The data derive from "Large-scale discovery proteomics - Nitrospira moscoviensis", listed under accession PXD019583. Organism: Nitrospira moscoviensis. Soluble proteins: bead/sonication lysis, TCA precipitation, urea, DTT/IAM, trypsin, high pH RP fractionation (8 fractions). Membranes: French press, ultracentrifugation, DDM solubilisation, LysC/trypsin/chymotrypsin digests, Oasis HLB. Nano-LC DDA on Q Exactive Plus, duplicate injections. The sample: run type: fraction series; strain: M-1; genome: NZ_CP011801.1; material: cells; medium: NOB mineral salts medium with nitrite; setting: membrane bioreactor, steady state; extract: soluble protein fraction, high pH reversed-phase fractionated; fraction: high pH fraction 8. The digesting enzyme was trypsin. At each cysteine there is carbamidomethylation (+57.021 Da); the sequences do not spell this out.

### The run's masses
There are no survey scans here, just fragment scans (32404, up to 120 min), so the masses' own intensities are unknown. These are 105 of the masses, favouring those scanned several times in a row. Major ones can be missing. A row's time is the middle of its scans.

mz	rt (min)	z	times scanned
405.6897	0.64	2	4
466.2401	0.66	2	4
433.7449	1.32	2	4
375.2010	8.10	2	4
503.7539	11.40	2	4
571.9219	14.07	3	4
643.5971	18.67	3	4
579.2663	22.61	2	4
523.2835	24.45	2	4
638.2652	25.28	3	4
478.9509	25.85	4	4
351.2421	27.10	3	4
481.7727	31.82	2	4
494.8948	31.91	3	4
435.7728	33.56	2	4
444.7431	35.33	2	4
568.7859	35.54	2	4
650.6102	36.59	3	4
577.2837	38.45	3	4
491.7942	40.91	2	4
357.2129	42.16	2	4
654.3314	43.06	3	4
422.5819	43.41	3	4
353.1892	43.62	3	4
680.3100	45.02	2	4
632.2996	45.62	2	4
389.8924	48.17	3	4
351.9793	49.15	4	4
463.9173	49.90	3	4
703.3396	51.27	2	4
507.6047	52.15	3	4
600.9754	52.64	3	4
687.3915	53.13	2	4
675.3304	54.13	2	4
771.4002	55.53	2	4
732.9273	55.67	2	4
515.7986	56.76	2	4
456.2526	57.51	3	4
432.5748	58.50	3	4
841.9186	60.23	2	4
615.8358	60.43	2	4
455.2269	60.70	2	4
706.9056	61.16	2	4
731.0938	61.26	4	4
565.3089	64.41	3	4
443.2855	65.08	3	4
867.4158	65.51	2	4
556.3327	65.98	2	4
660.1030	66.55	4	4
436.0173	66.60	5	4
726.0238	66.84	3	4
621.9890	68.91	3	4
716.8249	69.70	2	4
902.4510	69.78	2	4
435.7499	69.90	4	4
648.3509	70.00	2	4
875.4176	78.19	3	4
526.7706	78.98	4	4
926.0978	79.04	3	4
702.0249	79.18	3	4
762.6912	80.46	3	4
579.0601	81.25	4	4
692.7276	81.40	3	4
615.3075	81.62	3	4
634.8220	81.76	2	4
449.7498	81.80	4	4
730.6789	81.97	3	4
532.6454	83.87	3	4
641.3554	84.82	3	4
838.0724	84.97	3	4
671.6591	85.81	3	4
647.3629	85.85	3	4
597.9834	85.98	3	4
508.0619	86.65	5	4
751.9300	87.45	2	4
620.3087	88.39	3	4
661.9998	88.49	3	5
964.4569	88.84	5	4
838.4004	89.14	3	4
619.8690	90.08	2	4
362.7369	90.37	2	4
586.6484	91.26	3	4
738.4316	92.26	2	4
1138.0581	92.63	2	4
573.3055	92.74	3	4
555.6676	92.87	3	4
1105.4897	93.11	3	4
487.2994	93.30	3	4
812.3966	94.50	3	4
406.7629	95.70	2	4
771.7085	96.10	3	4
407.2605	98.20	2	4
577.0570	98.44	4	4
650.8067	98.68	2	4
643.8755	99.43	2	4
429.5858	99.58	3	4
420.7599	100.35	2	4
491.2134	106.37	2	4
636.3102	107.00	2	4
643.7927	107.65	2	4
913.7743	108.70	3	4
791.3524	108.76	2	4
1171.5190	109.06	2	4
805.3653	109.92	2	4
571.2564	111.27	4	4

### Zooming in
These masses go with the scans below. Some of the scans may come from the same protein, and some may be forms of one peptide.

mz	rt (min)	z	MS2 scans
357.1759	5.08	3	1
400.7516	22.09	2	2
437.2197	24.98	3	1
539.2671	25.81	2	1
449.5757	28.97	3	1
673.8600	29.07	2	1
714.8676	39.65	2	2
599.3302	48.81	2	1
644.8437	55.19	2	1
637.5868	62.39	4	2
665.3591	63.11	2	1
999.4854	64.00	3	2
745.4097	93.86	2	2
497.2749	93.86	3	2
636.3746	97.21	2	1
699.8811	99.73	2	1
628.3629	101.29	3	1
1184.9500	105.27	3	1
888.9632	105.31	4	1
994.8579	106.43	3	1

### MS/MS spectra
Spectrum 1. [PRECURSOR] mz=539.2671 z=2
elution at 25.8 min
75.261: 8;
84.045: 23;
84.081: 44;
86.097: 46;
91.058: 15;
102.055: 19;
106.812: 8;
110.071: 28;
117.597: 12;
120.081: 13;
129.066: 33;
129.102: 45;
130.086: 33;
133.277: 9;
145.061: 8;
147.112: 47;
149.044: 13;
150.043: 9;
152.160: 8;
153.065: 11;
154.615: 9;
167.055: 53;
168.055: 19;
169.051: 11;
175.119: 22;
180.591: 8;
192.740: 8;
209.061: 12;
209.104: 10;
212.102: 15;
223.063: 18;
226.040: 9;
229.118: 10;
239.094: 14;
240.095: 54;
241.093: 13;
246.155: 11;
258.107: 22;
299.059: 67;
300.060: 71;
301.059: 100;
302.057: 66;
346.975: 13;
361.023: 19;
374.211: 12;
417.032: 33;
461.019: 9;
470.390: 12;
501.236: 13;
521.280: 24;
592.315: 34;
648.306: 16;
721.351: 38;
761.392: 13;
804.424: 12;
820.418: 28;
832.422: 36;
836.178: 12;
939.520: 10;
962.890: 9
Explained peaks: {"175.119": "y1", "246.155": "y2", "374.211": "y3", "521.280": "y4", "592.315": "y5", "721.351": "y6", "820.418": "y7", "258.107": "b2", "240.095": "b2-18", "102.055": "a1", "84.045": "Imm-E-18", "120.081": "Imm-F"}
Candidate: EQVEAFQAR
P(correct): 99%
Next best: none in contention
Likely co-fragmented peptide: TRQDFLAVK, charge 2, m/z 539.30; its peaks: y1 147.112, b4 501.236, b5 648.306, b6 761.392, b7 832.422

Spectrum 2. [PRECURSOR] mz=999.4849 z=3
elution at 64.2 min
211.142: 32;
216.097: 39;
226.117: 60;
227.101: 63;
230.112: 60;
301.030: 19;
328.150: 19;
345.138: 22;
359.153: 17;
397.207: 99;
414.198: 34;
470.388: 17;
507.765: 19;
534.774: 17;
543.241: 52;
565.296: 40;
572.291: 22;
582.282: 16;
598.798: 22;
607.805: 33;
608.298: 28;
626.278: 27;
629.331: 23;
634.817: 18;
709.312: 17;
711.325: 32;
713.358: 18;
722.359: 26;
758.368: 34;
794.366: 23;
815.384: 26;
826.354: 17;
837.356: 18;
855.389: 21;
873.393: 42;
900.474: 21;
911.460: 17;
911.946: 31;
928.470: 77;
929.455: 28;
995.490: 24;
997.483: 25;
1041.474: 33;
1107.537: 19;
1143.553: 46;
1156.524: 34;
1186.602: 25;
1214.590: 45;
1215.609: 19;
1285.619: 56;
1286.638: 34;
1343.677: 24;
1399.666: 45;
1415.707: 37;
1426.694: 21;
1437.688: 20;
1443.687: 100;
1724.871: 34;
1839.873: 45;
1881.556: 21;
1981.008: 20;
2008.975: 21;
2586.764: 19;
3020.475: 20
Explained peaks: {"1156.524": "y11", "629.331": "b5", "758.368": "b6", "815.384": "b7", "928.470": "b8", "1143.553": "b10", "572.291": "b10(2+)", "1214.590": "b11", "607.805": "b11(2+)", "1285.619": "b12", "1443.687": "b14", "722.359": "b14(2+)", "1724.871": "b17", "1839.873": "b18", "226.117": "y2-18", "227.101": "y2-17", "328.150": "y3-17", "873.393": "y8-18", "1041.474": "y10-18", "1437.688": "y14-18", "911.460": "b8-17", "997.483": "b9-18", "598.798": "b11-18(2+)", "634.817": "b12-17(2+)", "1426.694": "b14-17", "713.358": "b14-18(2+)", "911.946": "b18-17(2+)", "995.490": "b20-18(2+)", "900.474": "a8", "1186.602": "a11", "1415.707": "a14", "211.142": "int(PL)", "216.097": "int(SQ)", "230.112": "int(TQ)", "345.138": "int(SQE)", "359.153": "int(QET)", "397.207": "int(PLAD)", "414.198": "int(PTSQ)", "543.241": "int(PTSQE)", "565.296": "int(PLADPA)", "582.282": "int(PAPTSQ)"}
Candidate: LTREEEGLSQAAGTPLADPAPTSQETTQP at M+1
P(correct): 90%
Next best: none in contention

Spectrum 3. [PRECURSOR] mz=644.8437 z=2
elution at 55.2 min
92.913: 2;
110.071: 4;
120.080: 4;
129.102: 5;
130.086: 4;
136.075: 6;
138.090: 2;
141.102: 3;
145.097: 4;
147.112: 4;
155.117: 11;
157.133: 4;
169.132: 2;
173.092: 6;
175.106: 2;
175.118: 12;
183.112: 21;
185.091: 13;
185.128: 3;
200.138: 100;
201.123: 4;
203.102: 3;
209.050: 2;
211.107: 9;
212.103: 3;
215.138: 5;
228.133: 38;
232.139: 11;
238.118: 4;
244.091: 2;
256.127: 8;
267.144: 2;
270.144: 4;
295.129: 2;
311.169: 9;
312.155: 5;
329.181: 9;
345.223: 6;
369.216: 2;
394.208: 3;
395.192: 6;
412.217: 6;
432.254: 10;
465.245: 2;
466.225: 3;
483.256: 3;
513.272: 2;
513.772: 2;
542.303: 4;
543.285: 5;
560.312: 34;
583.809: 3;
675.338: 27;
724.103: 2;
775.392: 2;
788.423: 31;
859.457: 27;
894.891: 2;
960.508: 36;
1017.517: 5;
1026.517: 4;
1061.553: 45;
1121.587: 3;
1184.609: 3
Explained peaks: {"175.118": "y1", "232.139": "y2", "345.223": "y3", "432.254": "y4", "560.312": "y5", "675.338": "y6", "788.423": "y7", "859.457": "y8", "960.508": "y9", "1061.553": "y10", "228.133": "b2", "329.181": "b3", "542.303": "y5-18", "543.285": "y5-17", "211.107": "b2-17", "311.169": "b3-18", "312.155": "b3-17", "412.217": "b4-18", "483.256": "b5-18", "200.138": "a2", "145.097": "int(TA-28)", "157.133": "int(AL-28)", "173.092": "int(TA)", "175.106": "int(TT-28)", "183.112": "int(SI-18)", "185.091": "int(TT-18)", "185.128": "int(AL)", "201.123": "int(SI)", "203.102": "int(TT)", "215.138": "int(LT)", "244.091": "int(DQ)"}
Candidate: NLTTALDQSIGR
P(correct): 99%
Next best: none in contention

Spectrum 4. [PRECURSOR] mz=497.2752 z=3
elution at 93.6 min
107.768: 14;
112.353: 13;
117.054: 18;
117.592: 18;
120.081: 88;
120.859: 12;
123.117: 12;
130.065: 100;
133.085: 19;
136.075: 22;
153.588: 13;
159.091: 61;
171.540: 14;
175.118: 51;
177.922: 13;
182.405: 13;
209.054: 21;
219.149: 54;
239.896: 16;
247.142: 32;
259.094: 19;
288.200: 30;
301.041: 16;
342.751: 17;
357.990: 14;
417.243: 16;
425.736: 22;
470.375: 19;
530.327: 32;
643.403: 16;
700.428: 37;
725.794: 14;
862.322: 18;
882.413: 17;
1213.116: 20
Explained peaks: {"175.118": "y1", "288.200": "y2", "417.243": "y3", "530.327": "y4", "643.403": "y5", "700.428": "y6", "247.142": "b2", "219.149": "a2", "120.081": "Imm-F", "159.091": "Imm-W"}
Candidate: FVVSNGWGLLELR
P(correct): 99%
Next best: none in contention

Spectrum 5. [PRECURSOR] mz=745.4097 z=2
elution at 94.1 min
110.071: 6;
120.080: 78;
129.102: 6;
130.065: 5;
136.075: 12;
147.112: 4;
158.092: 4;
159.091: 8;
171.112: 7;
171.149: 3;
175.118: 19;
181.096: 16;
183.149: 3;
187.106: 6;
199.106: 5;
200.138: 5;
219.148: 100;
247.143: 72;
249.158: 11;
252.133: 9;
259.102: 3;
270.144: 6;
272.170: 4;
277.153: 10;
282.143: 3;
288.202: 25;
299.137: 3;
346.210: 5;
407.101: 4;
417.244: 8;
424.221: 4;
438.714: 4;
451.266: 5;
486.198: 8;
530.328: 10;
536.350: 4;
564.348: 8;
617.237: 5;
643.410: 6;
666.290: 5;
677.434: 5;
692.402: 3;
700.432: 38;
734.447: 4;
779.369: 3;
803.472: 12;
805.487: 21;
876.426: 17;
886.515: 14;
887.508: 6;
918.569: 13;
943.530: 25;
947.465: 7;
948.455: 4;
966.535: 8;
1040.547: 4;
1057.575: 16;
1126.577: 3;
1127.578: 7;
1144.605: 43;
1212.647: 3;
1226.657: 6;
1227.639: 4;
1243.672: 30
Same neutral mass as scan 4, in a different charge state and at about the same time. The peaks in common include that scan's b2, y1, y2, y3, y4, y5 and y6.
Explained peaks: {"175.118": "y1", "288.202": "y2", "417.244": "y3", "530.328": "y4", "643.410": "y5", "700.432": "y6", "886.515": "y7", "943.530": "y8", "1057.575": "y9", "1144.605": "y10", "1243.672": "y11", "247.143": "b2", "346.210": "b3", "158.092": "y1-17", "1040.547": "y9-17", "1127.578": "y10-17", "1226.657": "y11-17", "219.148": "a2", "171.112": "int(GL)", "187.106": "int(VS)", "259.102": "int(SNG)", "120.080": "Imm-F", "159.091": "Imm-W"}
Candidate: FVVSNGWGLLELR
P(correct): 99%
Next best: none in contention

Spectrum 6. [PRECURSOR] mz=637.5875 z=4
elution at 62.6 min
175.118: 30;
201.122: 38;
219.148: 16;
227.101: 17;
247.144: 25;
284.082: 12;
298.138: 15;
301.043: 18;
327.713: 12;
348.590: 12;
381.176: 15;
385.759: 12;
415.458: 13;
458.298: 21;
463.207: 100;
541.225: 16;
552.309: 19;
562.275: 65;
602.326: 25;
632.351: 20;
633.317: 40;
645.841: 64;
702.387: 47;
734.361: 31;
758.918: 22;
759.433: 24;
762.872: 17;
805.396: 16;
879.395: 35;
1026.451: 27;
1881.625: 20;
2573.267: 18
Explained peaks: {"175.118": "y1", "463.207": "y3", "562.275": "y4", "633.317": "y5", "734.361": "y6", "805.396": "y7", "201.122": "b2", "645.841": "b13(2+)", "702.387": "b14(2+)", "758.918": "b15(2+)", "227.101": "int(PE)", "298.138": "int(PEA)"}
Candidate: SLAGSHSVILSTHILPEATAVCQR
P(correct): 90%
Next best: none in contention

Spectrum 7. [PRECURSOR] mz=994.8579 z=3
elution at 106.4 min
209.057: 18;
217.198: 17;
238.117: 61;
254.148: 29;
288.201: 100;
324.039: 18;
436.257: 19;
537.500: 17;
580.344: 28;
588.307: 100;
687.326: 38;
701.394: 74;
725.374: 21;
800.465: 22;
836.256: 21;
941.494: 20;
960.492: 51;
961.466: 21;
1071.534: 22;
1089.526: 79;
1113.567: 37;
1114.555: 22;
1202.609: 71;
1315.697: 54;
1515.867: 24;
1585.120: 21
Explained peaks: {"288.201": "y2", "588.307": "y5", "701.394": "y6", "800.465": "y7", "960.492": "y8", "1089.526": "y9", "1202.609": "y10", "1315.697": "y11", "1071.534": "y9-18", "436.257": "b5-18", "254.148": "int(PGV)", "580.344": "int(PGVLNV)"}
Candidate: SIPGVLNVFSGQNPGTVLIECVLGQDLR
P(correct): 90%
Next best: none in contention

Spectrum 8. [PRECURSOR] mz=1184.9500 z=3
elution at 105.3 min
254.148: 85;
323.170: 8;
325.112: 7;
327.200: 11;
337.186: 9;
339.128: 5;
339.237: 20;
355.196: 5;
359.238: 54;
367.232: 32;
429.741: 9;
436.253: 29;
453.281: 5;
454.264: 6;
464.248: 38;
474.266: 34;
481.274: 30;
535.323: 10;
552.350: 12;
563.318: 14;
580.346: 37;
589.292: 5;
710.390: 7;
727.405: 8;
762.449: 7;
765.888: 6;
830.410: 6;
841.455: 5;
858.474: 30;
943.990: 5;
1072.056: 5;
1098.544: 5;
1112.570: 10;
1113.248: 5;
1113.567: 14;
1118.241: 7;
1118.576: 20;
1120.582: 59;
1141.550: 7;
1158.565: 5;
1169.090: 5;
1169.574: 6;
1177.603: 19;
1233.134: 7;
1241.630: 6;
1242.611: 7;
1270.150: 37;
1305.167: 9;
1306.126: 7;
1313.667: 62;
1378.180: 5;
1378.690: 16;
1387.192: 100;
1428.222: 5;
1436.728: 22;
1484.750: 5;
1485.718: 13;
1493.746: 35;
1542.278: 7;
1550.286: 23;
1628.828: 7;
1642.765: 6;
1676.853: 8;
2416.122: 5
Explained peaks: {"359.238": "y3", "474.266": "y4", "589.292": "y5", "858.474": "y7", "429.741": "y7(2+)", "765.888": "y13(2+)", "830.410": "y14(2+)", "1072.056": "y19(2+)", "1120.582": "y20(2+)", "1177.603": "y21(2+)", "1241.630": "y22(2+)", "1270.150": "y23(2+)", "1387.192": "y25(2+)", "1436.728": "y26(2+)", "1493.746": "y27(2+)", "1550.286": "y28(2+)", "1676.853": "y31(2+)", "1118.241": "y31(3+)", "355.196": "b4", "454.264": "b5", "1313.667": "b13", "841.455": "y7-17", "1141.550": "y10-17", "1642.765": "y14-17", "1169.090": "y21-17(2+)", "1378.180": "y25-18(2+)", "1378.690": "y25-17(2+)", "1428.222": "y26-17(2+)", "1484.750": "y27-18(2+)", "337.186": "b4-18", "436.253": "b5-18", "762.449": "b8-18", "327.200": "a4", "254.148": "int(PGV)", "367.232": "int(IPGV)", "481.274": "int(PGVLN)", "580.346": "int(PGVLNV)", "1118.576": "y31(3+) iso1"}
Candidate: SIPGVLNVFSGQNPGTVLIECVLGQDLRDDIAR
P(correct): 99%
Next best: none in contention

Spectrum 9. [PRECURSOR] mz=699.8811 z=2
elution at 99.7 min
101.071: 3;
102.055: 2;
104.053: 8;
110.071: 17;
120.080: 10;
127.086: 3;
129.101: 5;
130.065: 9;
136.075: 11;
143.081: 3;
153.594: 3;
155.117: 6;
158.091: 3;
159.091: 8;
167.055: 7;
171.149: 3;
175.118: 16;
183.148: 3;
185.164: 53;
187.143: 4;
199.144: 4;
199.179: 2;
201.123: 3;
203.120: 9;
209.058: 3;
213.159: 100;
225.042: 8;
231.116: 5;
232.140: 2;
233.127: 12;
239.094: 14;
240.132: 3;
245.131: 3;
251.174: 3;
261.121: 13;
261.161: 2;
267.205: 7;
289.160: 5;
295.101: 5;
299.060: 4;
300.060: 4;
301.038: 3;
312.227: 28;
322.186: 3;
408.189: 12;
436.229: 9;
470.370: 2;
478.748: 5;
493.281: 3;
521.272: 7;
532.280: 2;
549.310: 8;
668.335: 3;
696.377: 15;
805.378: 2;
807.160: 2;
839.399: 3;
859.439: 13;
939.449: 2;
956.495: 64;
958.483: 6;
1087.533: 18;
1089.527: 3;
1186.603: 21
Explained peaks: {"175.118": "y1", "232.140": "y2", "289.160": "y3", "436.229": "y4", "549.310": "y5", "696.377": "y6", "859.439": "y7", "956.495": "y8", "478.748": "y8(2+)", "1087.533": "y9", "1186.603": "y10", "213.159": "b2", "312.227": "b3", "158.091": "y1-17", "532.280": "y5-17", "185.164": "a2", "171.149": "int(VV-28)", "199.144": "int(VV)", "203.120": "int(VM-28)", "231.116": "int(VM)", "233.127": "int(PY-28)", "261.121": "int(PY)", "408.189": "int(PYF)", "521.272": "int(PYFL)", "104.053": "Imm-M", "120.080": "Imm-F", "136.075": "Imm-Y"}
Candidate: IVVMPYFLFGGR
P(correct): 99%
Next best: none in contention

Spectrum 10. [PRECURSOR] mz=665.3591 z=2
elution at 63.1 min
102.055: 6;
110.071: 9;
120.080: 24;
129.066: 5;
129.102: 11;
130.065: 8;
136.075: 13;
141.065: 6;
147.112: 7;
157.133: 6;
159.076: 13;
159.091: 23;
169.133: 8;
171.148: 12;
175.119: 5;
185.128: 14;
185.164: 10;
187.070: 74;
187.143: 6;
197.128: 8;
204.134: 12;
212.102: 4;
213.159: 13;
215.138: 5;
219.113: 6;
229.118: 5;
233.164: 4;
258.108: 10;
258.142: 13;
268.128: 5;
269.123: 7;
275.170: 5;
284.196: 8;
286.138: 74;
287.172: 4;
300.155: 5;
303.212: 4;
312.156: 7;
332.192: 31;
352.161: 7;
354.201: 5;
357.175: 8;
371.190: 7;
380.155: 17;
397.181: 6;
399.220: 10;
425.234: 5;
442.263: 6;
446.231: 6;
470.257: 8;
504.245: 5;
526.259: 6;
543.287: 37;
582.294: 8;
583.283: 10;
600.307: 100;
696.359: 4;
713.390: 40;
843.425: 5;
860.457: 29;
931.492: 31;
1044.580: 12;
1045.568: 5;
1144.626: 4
Explained peaks: {"147.112": "y1", "204.134": "y2", "275.170": "y3", "332.192": "y4", "446.231": "y5", "543.287": "y6", "600.307": "y7", "713.390": "y8", "860.457": "y9", "931.492": "y10", "1044.580": "y11", "187.070": "b2", "286.138": "b3", "399.220": "b4", "470.257": "b5", "129.102": "y1-18", "526.259": "y6-17", "583.283": "y7-17", "696.359": "y8-17", "843.425": "y9-17", "268.128": "b3-18", "159.076": "a2", "258.142": "a3", "442.263": "a5", "129.066": "int(GA)", "157.133": "int(LA-28)", "185.128": "int(LA)", "185.164": "int(VL-28)", "212.102": "int(PN)", "213.159": "int(VL)", "219.113": "int(AF)", "229.118": "int(EV)", "269.123": "int(GPN)", "284.196": "int(VLA)", "397.181": "int(PNGAG)", "102.055": "Imm-E", "120.080": "Imm-F"}
Candidate: GEVLAFLGPNGAGK
P(correct): 99%
Next best: none in contention

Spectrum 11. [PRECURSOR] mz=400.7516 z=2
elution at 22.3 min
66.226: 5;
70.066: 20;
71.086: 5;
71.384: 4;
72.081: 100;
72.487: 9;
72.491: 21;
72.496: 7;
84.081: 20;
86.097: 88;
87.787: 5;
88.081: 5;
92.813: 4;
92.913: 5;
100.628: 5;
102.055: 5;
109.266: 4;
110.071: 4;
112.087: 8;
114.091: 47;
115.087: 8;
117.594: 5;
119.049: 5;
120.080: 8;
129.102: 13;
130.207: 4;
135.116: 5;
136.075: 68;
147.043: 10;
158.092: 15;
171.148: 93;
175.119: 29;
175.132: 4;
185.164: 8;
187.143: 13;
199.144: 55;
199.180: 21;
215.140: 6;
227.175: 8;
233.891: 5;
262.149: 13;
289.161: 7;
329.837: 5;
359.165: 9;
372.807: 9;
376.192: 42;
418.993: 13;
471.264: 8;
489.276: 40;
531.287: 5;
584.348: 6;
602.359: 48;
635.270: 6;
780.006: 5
Explained peaks: {"175.119": "y1", "289.161": "y3", "376.192": "y4", "489.276": "y5", "602.359": "y6", "199.144": "b2", "158.092": "y1-17", "359.165": "y4-17", "471.264": "y5-18", "584.348": "y6-18", "171.148": "a2", "199.180": "int(II-28)", "227.175": "int(II)", "72.081": "Imm-V", "86.097": "Imm-L/I", "112.087": "Imm-R-17"}
Candidate: VVIISGGR
P(correct): 99%
Next best: none in contention

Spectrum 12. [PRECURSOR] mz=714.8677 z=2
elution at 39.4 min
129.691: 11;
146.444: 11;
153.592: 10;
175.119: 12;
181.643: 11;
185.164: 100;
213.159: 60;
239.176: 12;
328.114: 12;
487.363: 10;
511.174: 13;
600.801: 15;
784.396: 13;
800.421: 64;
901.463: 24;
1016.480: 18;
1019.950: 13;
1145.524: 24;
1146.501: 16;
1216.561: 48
Explained peaks: {"175.119": "y1", "800.421": "y7", "901.463": "y8", "1016.480": "y9", "1145.524": "y10", "1216.561": "y11", "213.159": "b2", "185.164": "a2"}
Candidate: IVAEDTPEQLSAR
P(correct): 90%
Next best: none in contention

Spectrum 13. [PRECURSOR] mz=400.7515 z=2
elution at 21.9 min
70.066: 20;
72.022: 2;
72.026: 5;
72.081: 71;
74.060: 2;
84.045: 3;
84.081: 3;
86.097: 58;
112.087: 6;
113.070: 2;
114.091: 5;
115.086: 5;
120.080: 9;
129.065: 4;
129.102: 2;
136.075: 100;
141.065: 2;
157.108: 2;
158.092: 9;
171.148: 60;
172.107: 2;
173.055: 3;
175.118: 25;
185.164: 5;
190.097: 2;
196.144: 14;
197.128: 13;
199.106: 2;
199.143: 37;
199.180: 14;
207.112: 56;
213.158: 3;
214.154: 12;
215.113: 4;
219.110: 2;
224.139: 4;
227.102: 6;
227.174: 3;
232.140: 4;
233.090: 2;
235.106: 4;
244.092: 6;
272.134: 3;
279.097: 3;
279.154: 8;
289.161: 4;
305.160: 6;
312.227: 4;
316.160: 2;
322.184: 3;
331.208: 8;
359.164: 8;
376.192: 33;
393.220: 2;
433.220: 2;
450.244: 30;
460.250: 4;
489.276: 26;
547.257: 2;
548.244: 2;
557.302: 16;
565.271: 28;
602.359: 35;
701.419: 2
The same precursor as scan 11 and at about the same time. The peaks in common include scan 11's b2, y1, y3, y4, y5 and y6.
Explained peaks: {"175.118": "y1", "232.140": "y2", "289.161": "y3", "376.192": "y4", "489.276": "y5", "602.359": "y6", "199.143": "b2", "312.227": "b3", "157.108": "y1-18", "158.092": "y1-17", "215.113": "y2-17", "272.134": "y3-17", "359.164": "y4-17", "171.148": "a2", "185.164": "int(VI-28)", "199.180": "int(II-28)", "213.158": "int(VI)", "227.174": "int(II)", "72.081": "Imm-V", "86.097": "Imm-L/I", "112.087": "Imm-R-17"}
Candidate: VVIISGGR
P(correct): 99%
Next best: none in contention

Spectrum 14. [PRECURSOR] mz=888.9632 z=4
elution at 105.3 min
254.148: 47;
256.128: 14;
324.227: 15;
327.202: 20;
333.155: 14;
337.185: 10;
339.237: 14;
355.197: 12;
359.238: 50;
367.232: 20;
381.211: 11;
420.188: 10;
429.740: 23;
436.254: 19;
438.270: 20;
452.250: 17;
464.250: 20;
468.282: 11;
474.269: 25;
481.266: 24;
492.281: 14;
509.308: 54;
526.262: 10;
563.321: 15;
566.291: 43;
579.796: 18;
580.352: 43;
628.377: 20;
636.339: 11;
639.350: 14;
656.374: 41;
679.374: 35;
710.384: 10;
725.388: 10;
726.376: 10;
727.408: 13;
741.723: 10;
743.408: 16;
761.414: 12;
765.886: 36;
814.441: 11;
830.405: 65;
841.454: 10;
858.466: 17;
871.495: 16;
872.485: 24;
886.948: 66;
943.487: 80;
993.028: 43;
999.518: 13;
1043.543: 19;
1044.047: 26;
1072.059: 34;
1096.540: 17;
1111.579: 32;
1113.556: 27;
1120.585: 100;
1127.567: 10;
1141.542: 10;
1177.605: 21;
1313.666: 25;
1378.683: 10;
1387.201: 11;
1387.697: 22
Same neutral mass as scan 8, at another charge and at about the same time. The peaks in common include that scan's y7, y7(2+), y13(2+), y14(2+), y19(2+), y20(2+), y21(2+) and y25(2+).
Explained peaks: {"359.238": "y3", "474.269": "y4", "858.466": "y7", "429.740": "y7(2+)", "579.796": "y10(2+)", "636.339": "y11(2+)", "765.886": "y13(2+)", "830.405": "y14(2+)", "886.948": "y15(2+)", "943.487": "y16(2+)", "993.028": "y17(2+)", "1043.543": "y18(2+)", "1072.059": "y19(2+)", "1120.585": "y20(2+)", "1177.605": "y21(2+)", "1387.201": "y25(2+)", "355.197": "b4", "1313.666": "b13", "841.454": "y7-17", "1141.542": "y10-17", "1111.579": "y20-18(2+)", "1378.683": "y25-17(2+)", "337.185": "b4-18", "436.254": "b5-18", "327.202": "a4", "254.148": "int(PGV)", "256.128": "int(PGT)", "367.232": "int(IPGV)", "420.188": "int(FSGQ)", "468.282": "int(PGTVL)", "1044.047": "y18(2+) iso1", "1387.697": "y25(2+) iso1"}
Candidate: SIPGVLNVFSGQNPGTVLIECVLGQDLRDDIAR
P(correct): 99%
Next best: none in contention

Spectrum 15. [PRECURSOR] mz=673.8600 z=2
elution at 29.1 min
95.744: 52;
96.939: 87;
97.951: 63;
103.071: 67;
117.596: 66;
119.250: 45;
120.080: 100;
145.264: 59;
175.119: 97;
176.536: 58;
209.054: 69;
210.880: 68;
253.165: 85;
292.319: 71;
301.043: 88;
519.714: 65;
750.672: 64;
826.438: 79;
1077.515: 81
Explained peaks: {"175.119": "y1", "1077.515": "y9", "826.438": "b7", "253.165": "b2-17", "120.080": "Imm-F"}
Candidate: IREQVEAFQAR
P(correct): 90%
Next best: none in contention

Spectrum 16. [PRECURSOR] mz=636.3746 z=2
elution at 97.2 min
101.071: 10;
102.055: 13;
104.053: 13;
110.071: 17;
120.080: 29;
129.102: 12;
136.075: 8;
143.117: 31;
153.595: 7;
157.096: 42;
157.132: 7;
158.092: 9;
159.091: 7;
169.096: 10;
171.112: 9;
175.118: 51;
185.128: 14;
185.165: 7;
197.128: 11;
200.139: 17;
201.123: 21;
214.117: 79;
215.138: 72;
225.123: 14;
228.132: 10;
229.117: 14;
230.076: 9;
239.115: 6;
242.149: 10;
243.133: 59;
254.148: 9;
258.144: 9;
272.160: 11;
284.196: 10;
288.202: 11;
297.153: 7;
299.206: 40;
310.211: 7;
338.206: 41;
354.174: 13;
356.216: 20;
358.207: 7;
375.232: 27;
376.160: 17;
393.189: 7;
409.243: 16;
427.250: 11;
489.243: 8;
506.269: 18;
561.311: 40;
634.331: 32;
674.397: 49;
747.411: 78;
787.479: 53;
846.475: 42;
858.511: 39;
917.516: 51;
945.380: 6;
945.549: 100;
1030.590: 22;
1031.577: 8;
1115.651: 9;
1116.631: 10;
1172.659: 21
Explained peaks: {"175.118": "y1", "288.202": "y2", "375.232": "y3", "561.311": "y4", "674.397": "y5", "787.479": "y6", "858.511": "y7", "945.549": "y8", "1115.651": "y10", "157.096": "b2", "214.117": "b3", "158.092": "y1-17", "358.207": "y3-17", "129.102": "a2", "228.132": "int(GGL)", "254.148": "int(LSA-18)", "258.144": "int(GLS)", "272.160": "int(LSA)", "159.091": "Imm-W"}
Candidate: VGGLSALLWSLR
P(correct): 99%
Next best: none in contention

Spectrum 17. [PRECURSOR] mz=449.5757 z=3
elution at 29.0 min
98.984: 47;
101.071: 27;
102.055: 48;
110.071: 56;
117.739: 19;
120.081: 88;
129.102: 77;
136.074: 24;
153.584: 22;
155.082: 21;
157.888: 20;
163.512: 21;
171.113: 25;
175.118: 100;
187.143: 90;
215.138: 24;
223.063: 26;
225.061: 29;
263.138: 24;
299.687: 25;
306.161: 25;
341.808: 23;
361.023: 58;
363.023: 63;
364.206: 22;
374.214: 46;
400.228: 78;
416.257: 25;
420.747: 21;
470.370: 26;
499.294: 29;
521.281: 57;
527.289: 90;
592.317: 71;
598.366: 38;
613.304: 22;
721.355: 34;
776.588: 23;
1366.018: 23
Against scan 1, this peptide measures about 269.19 Da heavier. Shared peaks include that scan's y1, y3, y4, y5 and y6. Moved by the same mass: that scan's b2 to 527.289 (b4 here).
Explained peaks: {"175.118": "y1", "374.214": "y3", "521.281": "y4", "592.317": "y5", "721.355": "y6", "527.289": "b4", "499.294": "a4", "101.071": "Imm-Q", "102.055": "Imm-E", "120.081": "Imm-F"}
Candidate: IREQVEAFQAR
P(correct): 99%
Next best: none in contention

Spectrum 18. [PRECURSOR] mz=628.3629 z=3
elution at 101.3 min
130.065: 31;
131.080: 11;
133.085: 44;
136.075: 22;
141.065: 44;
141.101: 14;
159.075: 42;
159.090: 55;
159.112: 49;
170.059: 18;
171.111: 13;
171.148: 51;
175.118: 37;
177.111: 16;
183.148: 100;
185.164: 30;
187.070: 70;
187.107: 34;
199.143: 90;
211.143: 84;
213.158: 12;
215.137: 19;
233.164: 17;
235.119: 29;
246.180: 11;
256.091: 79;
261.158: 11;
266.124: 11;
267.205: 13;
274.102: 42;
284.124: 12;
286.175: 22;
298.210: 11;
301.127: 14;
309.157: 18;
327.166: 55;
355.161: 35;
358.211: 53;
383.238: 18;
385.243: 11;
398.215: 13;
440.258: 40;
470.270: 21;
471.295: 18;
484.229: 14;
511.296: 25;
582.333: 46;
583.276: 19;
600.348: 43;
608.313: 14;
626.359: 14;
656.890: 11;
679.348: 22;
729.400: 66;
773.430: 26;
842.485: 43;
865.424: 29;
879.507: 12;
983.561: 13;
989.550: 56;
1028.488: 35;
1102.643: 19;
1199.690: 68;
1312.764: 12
Explained peaks: {"246.180": "y2", "383.238": "y3", "440.258": "y4", "511.296": "y5", "582.333": "y6", "729.400": "y7", "842.485": "y8", "989.550": "y9", "1102.643": "y10", "1199.690": "y11", "600.348": "y11(2+)", "1312.764": "y12", "656.890": "y12(2+)", "187.070": "b2", "274.102": "b3", "256.091": "b3-18", "355.161": "b4-18", "159.075": "a2", "266.124": "int(AGH)", "286.175": "int(SVV)", "298.210": "int(VVV)", "358.211": "int(PLF)", "385.243": "int(SVVV)", "471.295": "int(LPLF)"}
Candidate: ADSVVVLPLFLFAAGHVK
P(correct): 99%
Next best: none in contention
Likely co-fragmented peptide: GTWDFLHYWANVGYR, charge 3, m/z 628.96; its peaks: y1 175.118, y5 608.313, y6 679.348, y7 865.424, y8 1028.488

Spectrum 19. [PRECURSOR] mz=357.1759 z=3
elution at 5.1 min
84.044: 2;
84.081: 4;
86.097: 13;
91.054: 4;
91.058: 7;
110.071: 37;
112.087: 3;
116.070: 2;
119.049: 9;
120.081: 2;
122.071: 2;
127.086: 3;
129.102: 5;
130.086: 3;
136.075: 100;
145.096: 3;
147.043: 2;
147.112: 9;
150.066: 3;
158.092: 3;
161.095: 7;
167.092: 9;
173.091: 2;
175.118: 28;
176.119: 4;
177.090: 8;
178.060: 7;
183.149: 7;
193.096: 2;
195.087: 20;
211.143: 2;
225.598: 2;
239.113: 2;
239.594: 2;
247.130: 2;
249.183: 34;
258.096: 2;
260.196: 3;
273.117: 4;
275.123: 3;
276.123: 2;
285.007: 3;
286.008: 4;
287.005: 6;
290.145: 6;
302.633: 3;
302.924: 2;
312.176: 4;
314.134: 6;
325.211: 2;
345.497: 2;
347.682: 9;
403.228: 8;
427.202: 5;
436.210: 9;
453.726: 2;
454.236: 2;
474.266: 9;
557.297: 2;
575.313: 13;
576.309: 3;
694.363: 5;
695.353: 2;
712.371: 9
Explained peaks: {"175.118": "y1", "290.145": "y2", "403.228": "y3", "474.266": "y4", "575.313": "y5", "712.371": "y6", "453.726": "y8(2+)", "158.092": "y1-17", "273.117": "y2-17", "557.297": "y5-18", "694.363": "y6-18", "347.682": "y6-18(2+)", "193.096": "a2", "145.096": "int(TA-28)", "167.092": "int(GH-28)", "173.091": "int(TA)", "195.087": "int(GH)", "239.113": "int(HT)", "247.130": "int(HH-28)", "275.123": "int(HH)", "86.097": "Imm-L/I", "110.071": "Imm-H", "112.087": "Imm-R-17", "136.075": "Imm-Y"}
Candidate: YGHHTAIDR
P(correct): 99%
Next best: none in contention

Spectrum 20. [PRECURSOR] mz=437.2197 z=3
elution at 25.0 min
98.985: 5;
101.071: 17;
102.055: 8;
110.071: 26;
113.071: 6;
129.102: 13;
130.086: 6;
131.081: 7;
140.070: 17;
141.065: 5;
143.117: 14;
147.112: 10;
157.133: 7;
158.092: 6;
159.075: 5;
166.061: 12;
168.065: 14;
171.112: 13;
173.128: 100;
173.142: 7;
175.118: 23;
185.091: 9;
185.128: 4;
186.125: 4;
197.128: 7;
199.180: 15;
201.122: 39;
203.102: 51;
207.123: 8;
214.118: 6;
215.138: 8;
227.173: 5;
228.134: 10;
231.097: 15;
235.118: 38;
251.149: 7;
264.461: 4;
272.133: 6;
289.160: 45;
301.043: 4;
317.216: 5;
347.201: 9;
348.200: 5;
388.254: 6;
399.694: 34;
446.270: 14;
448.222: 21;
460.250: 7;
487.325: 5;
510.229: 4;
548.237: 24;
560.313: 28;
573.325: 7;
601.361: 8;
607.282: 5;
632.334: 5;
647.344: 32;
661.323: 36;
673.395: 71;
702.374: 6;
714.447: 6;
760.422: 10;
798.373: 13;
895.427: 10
Explained peaks: {"175.118": "y1", "289.160": "y2", "548.237": "y5", "661.323": "y6", "798.373": "y7", "399.694": "y7(2+)", "895.427": "y8", "448.222": "y8(2+)", "231.097": "b2", "158.092": "y1-17", "272.133": "y2-17", "203.102": "a2", "348.200": "int(PHL)", "607.282": "int(PHLGSD)", "102.055": "Imm-E", "110.071": "Imm-H"}
Candidate: TELAPHLGSDNR
P(correct): 99%
Next best: none in contention
Likely co-fragmented peptide: TVLNVTAR, charge 2, m/z 437.26; its peaks: b2 201.122, y3 347.201, y4 446.270, y5 560.313, y6 673.395

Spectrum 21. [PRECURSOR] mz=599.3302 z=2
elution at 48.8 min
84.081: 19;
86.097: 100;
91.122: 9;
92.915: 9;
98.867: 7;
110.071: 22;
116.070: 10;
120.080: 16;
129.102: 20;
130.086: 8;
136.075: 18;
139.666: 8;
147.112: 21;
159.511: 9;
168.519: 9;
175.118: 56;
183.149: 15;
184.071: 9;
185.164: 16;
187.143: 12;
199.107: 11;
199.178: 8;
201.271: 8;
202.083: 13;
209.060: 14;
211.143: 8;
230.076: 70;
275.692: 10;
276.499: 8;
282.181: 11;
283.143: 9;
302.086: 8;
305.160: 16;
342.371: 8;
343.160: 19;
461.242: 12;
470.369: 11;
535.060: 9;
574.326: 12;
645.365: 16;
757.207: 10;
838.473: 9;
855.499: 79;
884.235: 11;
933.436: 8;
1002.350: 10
Explained peaks: {"175.118": "y1", "461.242": "y4", "574.326": "y5", "645.365": "y6", "855.499": "y8", "230.076": "b2", "343.160": "b3", "838.473": "y8-17", "202.083": "a2", "183.149": "int(IP-28)", "211.143": "int(IP)", "282.181": "int(PLA)", "86.097": "Imm-L/I"}
Candidate: NDIPLALSQAR
P(correct): 99%
Next best: none in contention

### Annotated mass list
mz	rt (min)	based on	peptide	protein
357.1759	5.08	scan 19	YGHHTAIDR	ABC-type transport system, ATPase component (A0A0K2G9F7)
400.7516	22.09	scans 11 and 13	VVIISGGR	ABC-type transport system, ATPase component (A0A0K2G9F7)
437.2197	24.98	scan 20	TELAPHLGSDNR	cbiX
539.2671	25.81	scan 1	EQVEAFQAR	cbiX
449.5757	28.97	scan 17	IREQVEAFQAR	cbiX
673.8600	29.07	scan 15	IREQVEAFQAR	cbiX
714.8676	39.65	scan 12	IVAEDTPEQLSAR	ABC-type transport system, ATPase component (A0A0K2G9F7)
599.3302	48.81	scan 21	NDIPLALSQAR	cbiX
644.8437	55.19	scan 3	NLTTALDQSIGR	ABC-type transport system, ATPase component (A0A0K2G9F7)
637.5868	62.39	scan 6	SLAGSHSVILSTHILPEATAVCQR	ABC-type transport system, ATPase component (A0A0K2G9F7)
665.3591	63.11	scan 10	GEVLAFLGPNGAGK	ABC-type transport system, ATPase component (A0A0K2G9F7)
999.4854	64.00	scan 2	LTREEEGLSQAAGTPLADPAPTSQETTQP at M+1	ABC-type transport system, ATPase component (A0A0K2G9F7)
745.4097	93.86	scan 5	FVVSNGWGLLELR	ABC-type transport system, ATPase component (A0A0K2G9F7)
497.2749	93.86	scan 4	FVVSNGWGLLELR	ABC-type transport system, ATPase component (A0A0K2G9F7)
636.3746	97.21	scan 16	VGGLSALLWSLR	cbiX
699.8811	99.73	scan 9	IVVMPYFLFGGR	cbiX
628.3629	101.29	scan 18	ADSVVVLPLFLFAAGHVK	cbiX
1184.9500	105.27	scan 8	SIPGVLNVFSGQNPGTVLIECVLGQDLRDDIAR	ABC-type transport system, ATPase component (A0A0K2G9F7)
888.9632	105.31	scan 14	SIPGVLNVFSGQNPGTVLIECVLGQDLRDDIAR	ABC-type transport system, ATPase component (A0A0K2G9F7)
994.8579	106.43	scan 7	SIPGVLNVFSGQNPGTVLIECVLGQDLR	ABC-type transport system, ATPase component (A0A0K2G9F7)

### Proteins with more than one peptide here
- Scans 1, 9, 15, 16, 17, 18, 20 and 21: 7 peptides of Sirohydrochlorin cobaltochelatase (cbiX, A0A0K2GAX3). These scans cover residues 60-88, 190-201, 206-216, 222-233 and 270-281 of its 393 residues.
- Scans 2, 3, 4, 5, 6, 7, 8, 10, 11, 12, 13, 14 and 19: 10 peptides of ABC-type transport system, ATPase component (NITMOv2_1175, A0A0K2G9F7). These scans cover residues 11-19, 27-40, 108-119, 177-221, 245-290 and 303-331 of its 331 residues.